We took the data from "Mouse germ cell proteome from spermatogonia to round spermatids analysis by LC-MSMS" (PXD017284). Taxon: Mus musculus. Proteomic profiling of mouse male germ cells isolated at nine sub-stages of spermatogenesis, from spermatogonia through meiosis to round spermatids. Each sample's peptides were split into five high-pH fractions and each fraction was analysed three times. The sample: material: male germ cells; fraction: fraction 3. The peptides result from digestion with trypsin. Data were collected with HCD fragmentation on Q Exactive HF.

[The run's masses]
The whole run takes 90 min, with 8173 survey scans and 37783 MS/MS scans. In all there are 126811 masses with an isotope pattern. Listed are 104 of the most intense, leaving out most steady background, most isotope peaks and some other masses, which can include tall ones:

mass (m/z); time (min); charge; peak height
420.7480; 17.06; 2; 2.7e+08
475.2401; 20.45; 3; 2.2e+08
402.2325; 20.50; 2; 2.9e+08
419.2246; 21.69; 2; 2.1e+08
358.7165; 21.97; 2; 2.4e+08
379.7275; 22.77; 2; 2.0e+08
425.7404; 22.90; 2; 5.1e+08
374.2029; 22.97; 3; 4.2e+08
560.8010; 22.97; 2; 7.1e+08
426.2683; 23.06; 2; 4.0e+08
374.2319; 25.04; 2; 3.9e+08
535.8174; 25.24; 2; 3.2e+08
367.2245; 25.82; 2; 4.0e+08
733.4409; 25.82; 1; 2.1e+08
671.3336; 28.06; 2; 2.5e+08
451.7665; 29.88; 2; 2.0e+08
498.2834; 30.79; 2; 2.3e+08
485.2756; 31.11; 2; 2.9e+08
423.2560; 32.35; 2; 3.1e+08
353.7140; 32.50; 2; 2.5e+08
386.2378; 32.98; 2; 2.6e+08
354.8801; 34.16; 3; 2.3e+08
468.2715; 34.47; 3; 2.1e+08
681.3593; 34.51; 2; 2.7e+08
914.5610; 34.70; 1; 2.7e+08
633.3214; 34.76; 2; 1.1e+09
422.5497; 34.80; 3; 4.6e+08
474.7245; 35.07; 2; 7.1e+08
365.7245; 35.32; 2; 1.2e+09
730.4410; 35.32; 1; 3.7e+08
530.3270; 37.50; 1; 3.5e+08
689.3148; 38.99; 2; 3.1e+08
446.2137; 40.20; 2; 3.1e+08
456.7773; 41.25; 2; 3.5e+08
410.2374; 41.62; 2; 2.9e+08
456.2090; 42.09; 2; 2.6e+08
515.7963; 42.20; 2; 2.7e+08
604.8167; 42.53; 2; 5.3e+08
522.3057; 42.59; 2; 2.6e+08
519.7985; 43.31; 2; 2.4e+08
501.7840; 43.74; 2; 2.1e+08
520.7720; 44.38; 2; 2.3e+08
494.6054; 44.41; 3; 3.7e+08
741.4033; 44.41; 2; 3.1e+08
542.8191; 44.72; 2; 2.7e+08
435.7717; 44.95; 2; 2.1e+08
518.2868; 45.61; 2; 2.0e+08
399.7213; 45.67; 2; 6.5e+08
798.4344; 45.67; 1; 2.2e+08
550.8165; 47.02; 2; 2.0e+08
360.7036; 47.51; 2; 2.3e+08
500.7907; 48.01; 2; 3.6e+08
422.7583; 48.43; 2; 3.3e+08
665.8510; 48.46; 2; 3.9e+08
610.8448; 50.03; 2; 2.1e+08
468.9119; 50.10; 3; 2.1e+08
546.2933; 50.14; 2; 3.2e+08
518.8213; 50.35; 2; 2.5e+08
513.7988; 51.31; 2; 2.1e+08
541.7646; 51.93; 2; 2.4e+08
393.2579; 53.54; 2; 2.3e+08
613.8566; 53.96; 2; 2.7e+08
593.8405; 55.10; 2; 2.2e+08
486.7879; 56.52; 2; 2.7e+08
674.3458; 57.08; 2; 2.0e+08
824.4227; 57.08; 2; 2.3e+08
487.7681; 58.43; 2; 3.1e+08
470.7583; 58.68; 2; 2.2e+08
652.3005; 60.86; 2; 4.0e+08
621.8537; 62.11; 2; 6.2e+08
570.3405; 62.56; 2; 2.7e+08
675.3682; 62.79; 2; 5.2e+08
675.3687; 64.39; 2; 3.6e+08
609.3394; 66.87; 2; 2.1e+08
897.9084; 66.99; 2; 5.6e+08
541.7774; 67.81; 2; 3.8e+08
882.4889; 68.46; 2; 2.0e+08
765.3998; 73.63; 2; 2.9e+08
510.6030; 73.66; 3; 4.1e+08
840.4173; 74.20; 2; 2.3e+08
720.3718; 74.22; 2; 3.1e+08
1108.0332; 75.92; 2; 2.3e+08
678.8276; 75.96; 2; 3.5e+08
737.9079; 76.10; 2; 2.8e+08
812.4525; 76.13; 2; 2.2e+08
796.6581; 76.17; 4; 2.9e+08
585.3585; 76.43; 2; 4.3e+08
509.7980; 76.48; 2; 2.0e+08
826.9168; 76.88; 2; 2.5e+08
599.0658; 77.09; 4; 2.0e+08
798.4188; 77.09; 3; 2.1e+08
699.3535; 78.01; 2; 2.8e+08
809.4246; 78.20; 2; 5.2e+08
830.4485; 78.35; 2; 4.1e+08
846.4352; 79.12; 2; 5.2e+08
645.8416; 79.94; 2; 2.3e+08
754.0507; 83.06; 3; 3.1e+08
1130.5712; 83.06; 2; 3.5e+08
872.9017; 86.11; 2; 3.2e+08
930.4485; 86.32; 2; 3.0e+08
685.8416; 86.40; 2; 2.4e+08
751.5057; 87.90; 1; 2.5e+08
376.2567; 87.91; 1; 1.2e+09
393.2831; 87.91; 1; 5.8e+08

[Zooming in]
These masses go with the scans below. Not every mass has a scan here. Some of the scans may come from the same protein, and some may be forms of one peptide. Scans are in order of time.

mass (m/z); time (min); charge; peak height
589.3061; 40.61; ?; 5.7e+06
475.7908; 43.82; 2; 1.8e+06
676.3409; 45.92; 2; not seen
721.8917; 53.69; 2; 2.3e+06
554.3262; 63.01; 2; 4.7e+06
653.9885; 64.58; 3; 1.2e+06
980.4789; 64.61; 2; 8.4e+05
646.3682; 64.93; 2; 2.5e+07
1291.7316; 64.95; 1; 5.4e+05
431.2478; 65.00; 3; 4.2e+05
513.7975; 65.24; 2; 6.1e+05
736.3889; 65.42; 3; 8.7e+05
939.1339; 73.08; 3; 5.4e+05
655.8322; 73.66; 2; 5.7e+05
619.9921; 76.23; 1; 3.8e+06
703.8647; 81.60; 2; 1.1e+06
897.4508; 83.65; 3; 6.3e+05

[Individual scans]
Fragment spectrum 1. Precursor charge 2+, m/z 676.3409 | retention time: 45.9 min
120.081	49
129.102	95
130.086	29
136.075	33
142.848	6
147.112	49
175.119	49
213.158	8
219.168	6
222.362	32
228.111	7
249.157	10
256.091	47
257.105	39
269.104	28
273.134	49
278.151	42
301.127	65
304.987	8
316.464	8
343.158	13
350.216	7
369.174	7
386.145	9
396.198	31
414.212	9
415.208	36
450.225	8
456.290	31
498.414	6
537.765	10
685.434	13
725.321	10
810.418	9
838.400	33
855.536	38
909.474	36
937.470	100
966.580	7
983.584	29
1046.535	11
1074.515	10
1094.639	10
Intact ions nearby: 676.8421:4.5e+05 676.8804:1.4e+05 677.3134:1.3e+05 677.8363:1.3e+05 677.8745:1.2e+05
Peptide: RYEEFLVHMK
How sure: 0.99
Also possible: n/a
Protein: G patch domain-containing protein 1 (Gpatch1, Q9DBM1)
Matched peaks:
imm(F): 120.08
y1-H2O: 129.10
y1-NH3: 130.09
imm(Y): 136.08
y1: 147.11
y2: 278.15
int. LVH: 350.22
y3: 415.21
b8^2: 537.77
b5: 725.32
b6: 838.40
a7: 909.47
b7: 937.47
a8: 1046.54
b8: 1074.52

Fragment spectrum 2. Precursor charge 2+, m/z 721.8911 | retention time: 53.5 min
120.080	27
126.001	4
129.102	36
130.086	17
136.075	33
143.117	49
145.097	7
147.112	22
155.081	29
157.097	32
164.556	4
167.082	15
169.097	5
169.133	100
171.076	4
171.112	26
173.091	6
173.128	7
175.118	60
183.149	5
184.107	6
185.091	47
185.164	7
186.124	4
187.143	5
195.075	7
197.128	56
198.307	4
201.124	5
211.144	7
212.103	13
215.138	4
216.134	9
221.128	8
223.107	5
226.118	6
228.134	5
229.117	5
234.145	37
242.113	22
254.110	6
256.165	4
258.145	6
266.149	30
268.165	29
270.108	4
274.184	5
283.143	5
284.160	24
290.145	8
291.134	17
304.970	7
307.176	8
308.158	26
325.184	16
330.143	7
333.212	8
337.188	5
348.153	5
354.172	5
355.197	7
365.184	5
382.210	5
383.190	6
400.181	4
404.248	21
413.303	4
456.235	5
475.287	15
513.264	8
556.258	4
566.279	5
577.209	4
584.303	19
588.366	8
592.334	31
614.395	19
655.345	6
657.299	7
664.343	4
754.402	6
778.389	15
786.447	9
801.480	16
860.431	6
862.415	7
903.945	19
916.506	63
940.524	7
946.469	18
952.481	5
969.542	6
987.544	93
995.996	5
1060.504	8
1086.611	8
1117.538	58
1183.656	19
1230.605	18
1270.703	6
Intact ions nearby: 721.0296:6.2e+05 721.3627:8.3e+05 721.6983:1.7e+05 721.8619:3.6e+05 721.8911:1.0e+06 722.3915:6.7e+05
Peptide: ATSPVAN[Deamidated]GGVLAAVSK
How sure: 0.99
Also possible: n/a
Protein: Protein KTI12 homolog (Kti12, Q9D1R2)
Matched peaks:
y1-H2O: 129.10
y1-NH3: 130.09
a2: 145.10
y1: 147.11
b2-H2O: 155.08
b2: 173.09
y2-H2O: 216.13
y2: 234.15
b3-H2O: 242.11
int. LAA: 256.17
int. AVS: 258.15
int. SPV-H2O: 266.15
int. PVA: 268.17
int. SPV: 284.16
y3: 333.21
int. SPVA: 355.20
int. PVAN[Deamidated]: 383.19
y4: 404.25
y5: 475.29
y6: 588.37
y13^2: 592.33
y9: 801.48
y10: 916.51
y11-H2O: 969.54
y11: 987.54
y12: 1086.61
y13: 1183.66
y14: 1270.70

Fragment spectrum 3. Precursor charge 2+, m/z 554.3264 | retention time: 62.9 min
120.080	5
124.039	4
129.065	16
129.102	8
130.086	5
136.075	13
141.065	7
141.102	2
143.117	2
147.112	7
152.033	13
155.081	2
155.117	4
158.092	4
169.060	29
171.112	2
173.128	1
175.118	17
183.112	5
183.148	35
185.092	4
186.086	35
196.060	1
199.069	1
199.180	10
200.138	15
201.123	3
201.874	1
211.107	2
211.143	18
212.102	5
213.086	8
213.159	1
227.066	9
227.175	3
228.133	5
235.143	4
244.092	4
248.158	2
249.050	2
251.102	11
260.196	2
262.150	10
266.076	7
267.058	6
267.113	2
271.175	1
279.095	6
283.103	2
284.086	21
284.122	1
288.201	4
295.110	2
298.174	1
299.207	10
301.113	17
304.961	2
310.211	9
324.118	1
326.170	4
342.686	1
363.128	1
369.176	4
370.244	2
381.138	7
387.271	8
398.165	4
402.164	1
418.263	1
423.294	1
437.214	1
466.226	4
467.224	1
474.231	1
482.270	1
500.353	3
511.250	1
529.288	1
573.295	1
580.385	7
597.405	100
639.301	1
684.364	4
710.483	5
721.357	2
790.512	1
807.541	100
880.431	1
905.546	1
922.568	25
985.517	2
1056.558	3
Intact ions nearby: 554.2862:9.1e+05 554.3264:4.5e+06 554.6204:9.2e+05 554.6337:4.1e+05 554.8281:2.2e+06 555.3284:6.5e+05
Peptide: GQDPIPIVLR
How sure: 0.99
Also possible: n/a
Protein: Rho GTPase-activating protein 1 (Arhgap1, Q5FWK3)
Matched peaks:
a2: 158.09
b2-NH3: 169.06
y1: 175.12
int. PI-CO: 183.15
int. DP-CO: 185.09
b2: 186.09
int. PI: 211.14
int. DP: 213.09
int. IV: 213.16
int. QD: 244.09
y2-NH3: 271.18
b3-H2O: 283.10
b3-NH3: 284.09
y2: 288.20
y5^2: 299.21
b3: 301.11
int. PIV: 310.21
int. DPI: 326.17
y3-NH3: 370.24
b4-NH3: 381.14
y3: 387.27
b4: 398.17
int. IPIV: 423.29
y4: 500.35
b5: 511.25
y5-NH3: 580.39
y5: 597.41
y6: 710.48
y7-NH3: 790.51
y7: 807.54
y8-NH3: 905.55
y8: 922.57

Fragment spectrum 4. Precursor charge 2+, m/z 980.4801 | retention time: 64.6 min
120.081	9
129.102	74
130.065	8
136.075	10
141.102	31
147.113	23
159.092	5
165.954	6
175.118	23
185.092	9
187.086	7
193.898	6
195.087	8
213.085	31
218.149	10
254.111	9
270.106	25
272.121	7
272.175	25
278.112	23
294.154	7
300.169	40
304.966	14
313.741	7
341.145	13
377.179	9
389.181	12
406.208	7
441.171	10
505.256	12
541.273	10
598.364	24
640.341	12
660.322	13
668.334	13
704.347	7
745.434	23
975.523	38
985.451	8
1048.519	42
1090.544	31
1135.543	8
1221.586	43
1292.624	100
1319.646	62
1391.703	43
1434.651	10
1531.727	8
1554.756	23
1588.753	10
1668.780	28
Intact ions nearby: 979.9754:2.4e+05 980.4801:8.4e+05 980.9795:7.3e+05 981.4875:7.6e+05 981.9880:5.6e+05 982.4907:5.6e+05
Peptide: KYNYVAMDTEFPGVVAR
How sure: 0.99
Also possible: n/a
Protein: CCR4-NOT transcription complex subunit 7 (Cnot7, Q60809)
Matched peaks:
imm(F): 120.08
imm(Y): 136.08
y1: 175.12
int. YN: 278.11
int. NYV: 377.18
b3-NH3: 389.18
b3: 406.21
int. YNY: 441.17
y6: 598.36
a5: 640.34
b5: 668.33
y7: 745.43
y9: 975.52
b8: 985.45
y10: 1090.54
y11: 1221.59
y12: 1292.62
y13: 1391.70
y14: 1554.76
y15: 1668.78

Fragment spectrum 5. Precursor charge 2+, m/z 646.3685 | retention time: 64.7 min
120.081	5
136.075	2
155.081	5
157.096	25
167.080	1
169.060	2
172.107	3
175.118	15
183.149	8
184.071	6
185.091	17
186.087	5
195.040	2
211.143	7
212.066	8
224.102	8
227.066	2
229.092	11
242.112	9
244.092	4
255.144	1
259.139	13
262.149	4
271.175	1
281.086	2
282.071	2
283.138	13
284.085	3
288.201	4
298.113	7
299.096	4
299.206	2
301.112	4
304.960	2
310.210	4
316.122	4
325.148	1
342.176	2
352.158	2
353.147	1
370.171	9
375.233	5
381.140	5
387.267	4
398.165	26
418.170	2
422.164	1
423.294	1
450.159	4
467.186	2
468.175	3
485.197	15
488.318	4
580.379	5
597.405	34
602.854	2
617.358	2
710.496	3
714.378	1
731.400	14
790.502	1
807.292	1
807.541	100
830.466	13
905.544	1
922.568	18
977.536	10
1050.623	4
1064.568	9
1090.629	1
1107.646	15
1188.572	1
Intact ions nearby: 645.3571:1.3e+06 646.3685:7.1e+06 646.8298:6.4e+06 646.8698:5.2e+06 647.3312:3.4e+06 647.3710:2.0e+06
Against scan 3, this peptide measures about 184.08 Da heavier. Recurring here: scan 3's y1, y2, y3, y5, y6, y7 and y8. Moved by the same mass: scan 3's b2 to 370.17 (b4 here), b3 to 485.20 (b5 here).
Peptide: SPGQDPIPIVLR
How sure: 0.99
Also possible: n/a
Protein: Rho GTPase-activating protein 1 (Arhgap1, Q5FWK3)
Matched peaks:
int. PG: 155.08
a2: 157.10
b2-H2O: 167.08
y1: 175.12
int. PI-CO: 183.15
b2: 185.09
int. GQ: 186.09
int. PI: 211.14
b3-H2O: 224.10
b3: 242.11
int. QD: 244.09
y2-NH3: 271.18
int. PGQ: 283.14
y2: 288.20
int. GQD: 301.11
int. PIV: 310.21
a4: 342.18
b4-H2O: 352.16
b4-NH3: 353.15
b4: 370.17
y3: 387.27
int. PGQD: 398.17
int. IPIV: 423.29
b5-H2O: 467.19
b5-NH3: 468.18
b5: 485.20
y5-NH3: 580.38
y5: 597.41
y11^2: 602.85
y6: 710.50
y7: 807.54
y8-NH3: 905.54
y8: 922.57
y9: 1050.62
y10-NH3: 1090.63
y10: 1107.65
Another precursor seems to contribute: NNSFVNEIISR (2+), giving b2 229.09, y2 262.15, b3 316.12, y3 375.23, y4 488.32, y5 617.36, y6 731.40, y7 830.47, y8 977.54, y9 1064.57

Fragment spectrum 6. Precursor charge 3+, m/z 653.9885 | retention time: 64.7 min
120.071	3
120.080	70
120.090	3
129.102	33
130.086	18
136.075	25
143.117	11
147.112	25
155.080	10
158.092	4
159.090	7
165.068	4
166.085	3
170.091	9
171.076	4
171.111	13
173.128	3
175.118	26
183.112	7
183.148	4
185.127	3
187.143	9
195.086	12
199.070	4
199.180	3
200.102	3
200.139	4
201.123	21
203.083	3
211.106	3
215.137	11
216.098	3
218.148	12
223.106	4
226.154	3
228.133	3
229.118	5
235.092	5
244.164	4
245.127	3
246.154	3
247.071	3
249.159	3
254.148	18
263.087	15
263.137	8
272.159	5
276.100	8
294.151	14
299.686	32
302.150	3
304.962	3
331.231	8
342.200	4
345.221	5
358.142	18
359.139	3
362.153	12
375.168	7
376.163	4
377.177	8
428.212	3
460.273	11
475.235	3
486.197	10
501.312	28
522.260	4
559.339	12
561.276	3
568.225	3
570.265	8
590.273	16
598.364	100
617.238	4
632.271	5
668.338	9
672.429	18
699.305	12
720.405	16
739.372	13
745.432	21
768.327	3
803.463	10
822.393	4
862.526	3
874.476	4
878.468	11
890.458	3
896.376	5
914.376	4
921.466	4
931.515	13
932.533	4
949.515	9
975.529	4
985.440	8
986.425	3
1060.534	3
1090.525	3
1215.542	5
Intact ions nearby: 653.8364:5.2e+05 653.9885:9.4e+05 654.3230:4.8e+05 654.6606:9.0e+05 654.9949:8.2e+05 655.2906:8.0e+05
The same neutral mass as scan 4, at another charge and at about the same time. Shared peaks include scan 4's b5, b8, y1, y6, y7 and y9.
Peptide: KYNYVAMDTEFPGVVAR
How sure: 0.99
Also possible: n/a
Protein: CCR4-NOT transcription complex subunit 7 (Cnot7, Q60809)
Matched peaks:
imm(F): 120.08
imm(Y): 136.08
y1-NH3: 158.09
y1: 175.12
y2: 246.15
int. PGV: 254.15
y6^2: 299.69
int. VAM: 302.15
y3: 345.22
y5: 501.31
y6: 598.36
b5: 668.34
b6: 739.37
y7: 745.43
y8: 874.48
y9: 975.53
b8: 985.44

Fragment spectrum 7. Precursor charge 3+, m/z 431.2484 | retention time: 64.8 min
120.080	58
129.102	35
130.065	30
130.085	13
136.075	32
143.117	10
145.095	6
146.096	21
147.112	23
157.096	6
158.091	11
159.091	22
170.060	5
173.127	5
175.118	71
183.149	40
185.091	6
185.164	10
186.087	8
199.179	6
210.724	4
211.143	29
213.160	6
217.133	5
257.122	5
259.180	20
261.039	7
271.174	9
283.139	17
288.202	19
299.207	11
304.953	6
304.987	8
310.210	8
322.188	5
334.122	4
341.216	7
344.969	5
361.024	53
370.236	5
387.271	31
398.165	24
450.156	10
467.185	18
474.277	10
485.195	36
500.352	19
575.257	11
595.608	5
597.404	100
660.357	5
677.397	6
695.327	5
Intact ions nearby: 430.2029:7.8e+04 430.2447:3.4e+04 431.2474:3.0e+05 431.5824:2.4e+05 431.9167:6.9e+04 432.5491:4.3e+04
Same neutral mass as scan 5, in a different charge state and at about the same time. The peaks in common include scan 5's b2, b5, y1, y2, y3 and y5.
Peptide: SPGQDPIPIVLR
How sure: 0.99
Also possible: n/a
Protein: Rho GTPase-activating protein 1 (Arhgap1, Q5FWK3)
Matched peaks:
a2: 157.10
y1-NH3: 158.09
y1: 175.12
b2: 185.09
y2-NH3: 271.17
int. PGQ: 283.14
y2: 288.20
y5^2: 299.21
int. PIV: 310.21
y3: 387.27
int. PGQD: 398.17
b5-H2O: 467.19
b5: 485.20
y4: 500.35
y5: 597.40
b7: 695.33

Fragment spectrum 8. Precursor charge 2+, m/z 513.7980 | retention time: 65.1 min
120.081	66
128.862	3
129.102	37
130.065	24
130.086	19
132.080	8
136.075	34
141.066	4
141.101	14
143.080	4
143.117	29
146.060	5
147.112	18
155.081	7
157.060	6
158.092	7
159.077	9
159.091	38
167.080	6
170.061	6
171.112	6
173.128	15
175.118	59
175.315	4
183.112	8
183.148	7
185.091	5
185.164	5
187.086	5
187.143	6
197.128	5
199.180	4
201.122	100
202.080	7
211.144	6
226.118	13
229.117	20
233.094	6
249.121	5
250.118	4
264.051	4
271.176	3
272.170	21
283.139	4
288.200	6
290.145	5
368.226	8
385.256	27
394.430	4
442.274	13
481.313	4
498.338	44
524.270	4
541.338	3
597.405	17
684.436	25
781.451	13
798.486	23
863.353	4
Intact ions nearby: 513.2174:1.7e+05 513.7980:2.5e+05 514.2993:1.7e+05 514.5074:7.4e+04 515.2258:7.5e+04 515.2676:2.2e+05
Peptide: DLNSVLPLR
How sure: 0.99
Also possible: n/a
Protein: Poly(A) RNA polymerase GLD2 (Tent2, Q91YI6)
Matched peaks:
y1-NH3: 158.09
y1: 175.12
int. LP-CO: 183.15
a2: 201.12
int. NS: 202.08
int. LP: 211.14
b2: 229.12
y2-NH3: 271.18
y2: 288.20
y3-NH3: 368.23
y3: 385.26
y4-NH3: 481.31
y4: 498.34
y5: 597.41
y6: 684.44
y7-NH3: 781.45
y7: 798.49

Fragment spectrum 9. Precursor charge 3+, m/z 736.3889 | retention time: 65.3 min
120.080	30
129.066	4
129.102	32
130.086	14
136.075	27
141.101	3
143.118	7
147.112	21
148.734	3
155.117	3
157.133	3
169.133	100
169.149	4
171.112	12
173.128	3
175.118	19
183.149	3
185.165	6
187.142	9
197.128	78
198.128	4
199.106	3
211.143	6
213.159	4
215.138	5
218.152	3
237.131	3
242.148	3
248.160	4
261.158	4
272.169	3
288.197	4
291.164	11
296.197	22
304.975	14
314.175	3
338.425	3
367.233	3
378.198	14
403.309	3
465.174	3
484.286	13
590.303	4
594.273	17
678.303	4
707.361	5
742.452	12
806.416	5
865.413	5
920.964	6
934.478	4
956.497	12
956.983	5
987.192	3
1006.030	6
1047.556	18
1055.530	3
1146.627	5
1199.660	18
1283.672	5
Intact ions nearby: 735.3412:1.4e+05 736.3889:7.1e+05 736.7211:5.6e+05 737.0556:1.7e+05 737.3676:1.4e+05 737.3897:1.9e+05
Peptide: PVVAATAENAHVLQVLSESSGK
How sure: 0.99
Also possible: n/a
Protein: G patch domain-containing protein 1 (Gpatch1, Q9DBM1)
Matched peaks:
y1-H2O: 129.10
y1-NH3: 130.09
int. VA-CO: 143.12
y1: 147.11
a2: 169.13
int. VA: 171.11
int. VL-CO: 185.17
b2: 197.13
int. VL: 213.16
int. LQ: 242.15
y3: 291.16
b3: 296.20
b4: 367.23
y4: 378.20
y6: 594.27
y7: 707.36
y8: 806.42
y18^2: 920.96
y9: 934.48
y19^2: 956.50
y20^2: 1006.03
y10: 1047.56
y11: 1146.63
y12: 1283.67

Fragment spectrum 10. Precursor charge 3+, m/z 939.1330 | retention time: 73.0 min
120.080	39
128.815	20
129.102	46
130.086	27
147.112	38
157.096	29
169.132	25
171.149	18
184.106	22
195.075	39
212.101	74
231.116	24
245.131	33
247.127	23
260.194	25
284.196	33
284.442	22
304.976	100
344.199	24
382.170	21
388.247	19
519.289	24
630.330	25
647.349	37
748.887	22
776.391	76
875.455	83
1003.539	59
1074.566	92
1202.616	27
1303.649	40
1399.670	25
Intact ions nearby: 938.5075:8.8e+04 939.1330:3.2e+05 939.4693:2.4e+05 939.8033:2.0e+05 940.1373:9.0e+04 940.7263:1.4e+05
Peptide: none found

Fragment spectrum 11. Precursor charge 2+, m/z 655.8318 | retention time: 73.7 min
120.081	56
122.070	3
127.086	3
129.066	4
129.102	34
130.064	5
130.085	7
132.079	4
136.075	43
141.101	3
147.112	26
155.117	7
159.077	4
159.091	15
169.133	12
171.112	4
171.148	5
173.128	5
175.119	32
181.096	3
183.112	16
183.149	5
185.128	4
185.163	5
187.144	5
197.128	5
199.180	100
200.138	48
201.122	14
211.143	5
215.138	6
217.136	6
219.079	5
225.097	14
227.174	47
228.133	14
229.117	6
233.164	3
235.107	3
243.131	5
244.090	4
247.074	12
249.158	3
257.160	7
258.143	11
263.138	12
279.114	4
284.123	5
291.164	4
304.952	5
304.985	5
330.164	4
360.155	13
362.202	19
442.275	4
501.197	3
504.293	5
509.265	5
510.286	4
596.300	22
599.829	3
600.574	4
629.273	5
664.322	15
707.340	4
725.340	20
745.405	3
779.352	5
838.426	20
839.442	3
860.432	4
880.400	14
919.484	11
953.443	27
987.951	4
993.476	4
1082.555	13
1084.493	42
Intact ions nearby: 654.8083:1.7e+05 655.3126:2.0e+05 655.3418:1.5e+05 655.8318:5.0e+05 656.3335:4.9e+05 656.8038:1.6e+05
Peptide: LLMDLESFSQK
How sure: 0.99
Also possible: n/a
Protein: 3222402P14Rik protein (Ppp2r3a, B2RXC8)
Matched peaks:
imm(F): 120.08
y1-H2O: 129.10
y1-NH3: 130.09
y1: 147.11
a2: 199.18
int. DL-CO: 201.12
int. LE-CO: 215.14
int. MD-CO: 219.08
b2: 227.17
int. DL: 229.12
int. SF: 235.11
int. LE: 243.13
int. MD: 247.07
y2-H2O: 257.16
y2-NH3: 258.14
int. LES: 330.16
int. LMD: 360.16
y3: 362.20
y4: 509.27
y5: 596.30
y6: 725.34
y7: 838.43
y8: 953.44
y9: 1084.49

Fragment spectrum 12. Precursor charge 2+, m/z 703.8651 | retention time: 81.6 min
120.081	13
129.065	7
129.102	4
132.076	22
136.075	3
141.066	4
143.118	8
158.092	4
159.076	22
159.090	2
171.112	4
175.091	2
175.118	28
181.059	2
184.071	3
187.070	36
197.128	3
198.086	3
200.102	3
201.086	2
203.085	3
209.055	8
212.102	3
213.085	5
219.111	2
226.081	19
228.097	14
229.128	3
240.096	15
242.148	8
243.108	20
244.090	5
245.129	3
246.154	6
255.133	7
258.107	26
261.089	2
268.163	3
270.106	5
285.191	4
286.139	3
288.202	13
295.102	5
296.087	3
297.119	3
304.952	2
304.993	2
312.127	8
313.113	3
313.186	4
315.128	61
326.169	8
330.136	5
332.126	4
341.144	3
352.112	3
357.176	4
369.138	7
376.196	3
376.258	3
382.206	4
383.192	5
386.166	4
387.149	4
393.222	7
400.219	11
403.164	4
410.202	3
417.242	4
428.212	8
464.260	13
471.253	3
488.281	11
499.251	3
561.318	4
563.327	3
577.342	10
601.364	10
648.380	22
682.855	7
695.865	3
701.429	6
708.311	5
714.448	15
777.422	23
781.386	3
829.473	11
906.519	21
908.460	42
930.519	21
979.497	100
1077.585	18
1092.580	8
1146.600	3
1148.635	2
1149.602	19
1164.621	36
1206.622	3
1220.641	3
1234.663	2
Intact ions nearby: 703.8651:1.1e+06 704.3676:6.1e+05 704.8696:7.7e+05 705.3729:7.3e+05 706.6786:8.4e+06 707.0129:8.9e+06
Peptide: NQSFTDLLAELR
How sure: 0.99
Also possible: n/a
Protein: Centrosomal protein of 162 kDa (Cep162, Q6ZQ06)
Matched peaks:
imm(F): 120.08
y1-NH3: 158.09
y1: 175.12
b2-NH3: 226.08
b2: 243.11
y2: 288.20
b3-H2O: 312.13
b3-NH3: 313.11
b3: 330.14
y3-NH3: 400.22
y3: 417.24
y4-NH3: 471.25
y4: 488.28
y5: 601.36
y6: 714.45
y7: 829.47
y8: 930.52
y9: 1077.59
y10-H2O: 1146.60
y10: 1164.62

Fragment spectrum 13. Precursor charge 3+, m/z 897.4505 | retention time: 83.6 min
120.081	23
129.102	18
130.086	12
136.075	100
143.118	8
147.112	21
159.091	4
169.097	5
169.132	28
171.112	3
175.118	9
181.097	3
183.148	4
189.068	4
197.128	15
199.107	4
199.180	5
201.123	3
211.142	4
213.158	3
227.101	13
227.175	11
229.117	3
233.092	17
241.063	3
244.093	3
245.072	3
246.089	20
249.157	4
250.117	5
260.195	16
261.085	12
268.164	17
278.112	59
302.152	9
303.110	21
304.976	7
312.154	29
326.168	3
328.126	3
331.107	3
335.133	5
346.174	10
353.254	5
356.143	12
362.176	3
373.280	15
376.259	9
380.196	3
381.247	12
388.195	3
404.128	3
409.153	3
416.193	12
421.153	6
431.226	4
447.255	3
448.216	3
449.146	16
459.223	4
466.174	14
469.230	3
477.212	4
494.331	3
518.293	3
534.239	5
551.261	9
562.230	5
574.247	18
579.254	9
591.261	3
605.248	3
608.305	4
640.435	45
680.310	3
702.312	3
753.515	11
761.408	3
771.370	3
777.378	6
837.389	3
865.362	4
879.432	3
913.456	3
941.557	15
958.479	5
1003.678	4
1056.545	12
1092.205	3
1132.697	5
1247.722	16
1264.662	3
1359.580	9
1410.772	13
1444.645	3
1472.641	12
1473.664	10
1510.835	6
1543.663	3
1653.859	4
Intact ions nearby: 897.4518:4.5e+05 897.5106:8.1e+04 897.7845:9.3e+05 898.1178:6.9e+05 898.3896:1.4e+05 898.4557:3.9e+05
Peptide: YNMGLPVDFDQYN[Deamidated]ELHLPAVILK
How sure: 0.99
Also possible: n/a
Protein: Rho GTPase-activating protein 1 (Arhgap1, Q5FWK3)
Matched peaks:
imm(F): 120.08
y1-H2O: 129.10
y1-NH3: 130.09
imm(Y): 136.08
int. GL-CO: 143.12
y1: 147.11
int. PA: 169.10
int. PV-CO: 169.13
int. GL: 171.11
int. LP-CO: 183.15
int. MG: 189.07
int. PV: 197.13
int. IL-CO: 199.18
int. LP: 211.14
int. VI: 213.16
int. IL: 227.18
int. NM: 246.09
a2: 250.12
y2: 260.20
b2-NH3: 261.09
int. GLP: 268.16
b2: 278.11
int. MGL: 302.15
int. NMG: 303.11
int. PVD: 312.15
y3: 373.28
int. LPAV: 381.25
b3: 409.15
int. NMGL: 416.19
b4-NH3: 449.15
int. PVDF: 459.22
b4: 466.17
int. PAVIL: 494.33
a5: 551.26
b5-NH3: 562.23
int. PVDFD: 574.25
b5: 579.25
y6: 640.44
y7: 753.52
y13-NH3^2: 761.41
y16^2: 958.48
y9: 1003.68
y18^2: 1056.55
y10: 1132.70
y11: 1247.72
y12: 1410.77
y14: 1653.86

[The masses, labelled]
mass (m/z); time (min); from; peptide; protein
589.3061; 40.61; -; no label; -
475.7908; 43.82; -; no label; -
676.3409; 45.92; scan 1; RYEEFLVHMK; Gpatch1
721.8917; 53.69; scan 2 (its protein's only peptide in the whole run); ATSPVAN[Deamidated]GGVLAAVSK; Kti12 (rests on one peptide)
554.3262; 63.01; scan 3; GQDPIPIVLR; Arhgap1
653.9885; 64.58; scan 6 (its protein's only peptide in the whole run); KYNYVAMDTEFPGVVAR; Cnot7 (rests on one peptide)
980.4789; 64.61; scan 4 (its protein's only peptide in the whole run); KYNYVAMDTEFPGVVAR; Cnot7 (rests on one peptide)
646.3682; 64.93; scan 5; SPGQDPIPIVLR; Arhgap1
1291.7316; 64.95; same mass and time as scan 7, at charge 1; SPGQDPIPIVLR; Arhgap1
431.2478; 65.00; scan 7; SPGQDPIPIVLR; Arhgap1
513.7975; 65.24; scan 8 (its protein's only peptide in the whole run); DLNSVLPLR; Tent2 (rests on one peptide)
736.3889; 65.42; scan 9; PVVAATAENAHVLQVLSESSGK; Gpatch1
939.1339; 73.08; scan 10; no label; -
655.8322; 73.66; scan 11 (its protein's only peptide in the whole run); LLMDLESFSQK; Ppp2r3a (rests on one peptide)
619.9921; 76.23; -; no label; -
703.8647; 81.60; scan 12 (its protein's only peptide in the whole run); NQSFTDLLAELR; Cep162 (rests on one peptide)
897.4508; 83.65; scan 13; YNMGLPVDFDQYN[Deamidated]ELHLPAVILK; Arhgap1

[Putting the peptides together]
- Scans 1 and 9: 2 peptides of G patch domain-containing protein 1 (Gpatch1, Q9DBM1). These scans cover residues 380-401 and 515-524 of its 930 residues.
- Scans 3, 5, 7 and 13: 3 peptides of Rho GTPase-activating protein 1 (Arhgap1, Q5FWK3). These scans cover residues 253-264 and 297-319 of its 439 residues.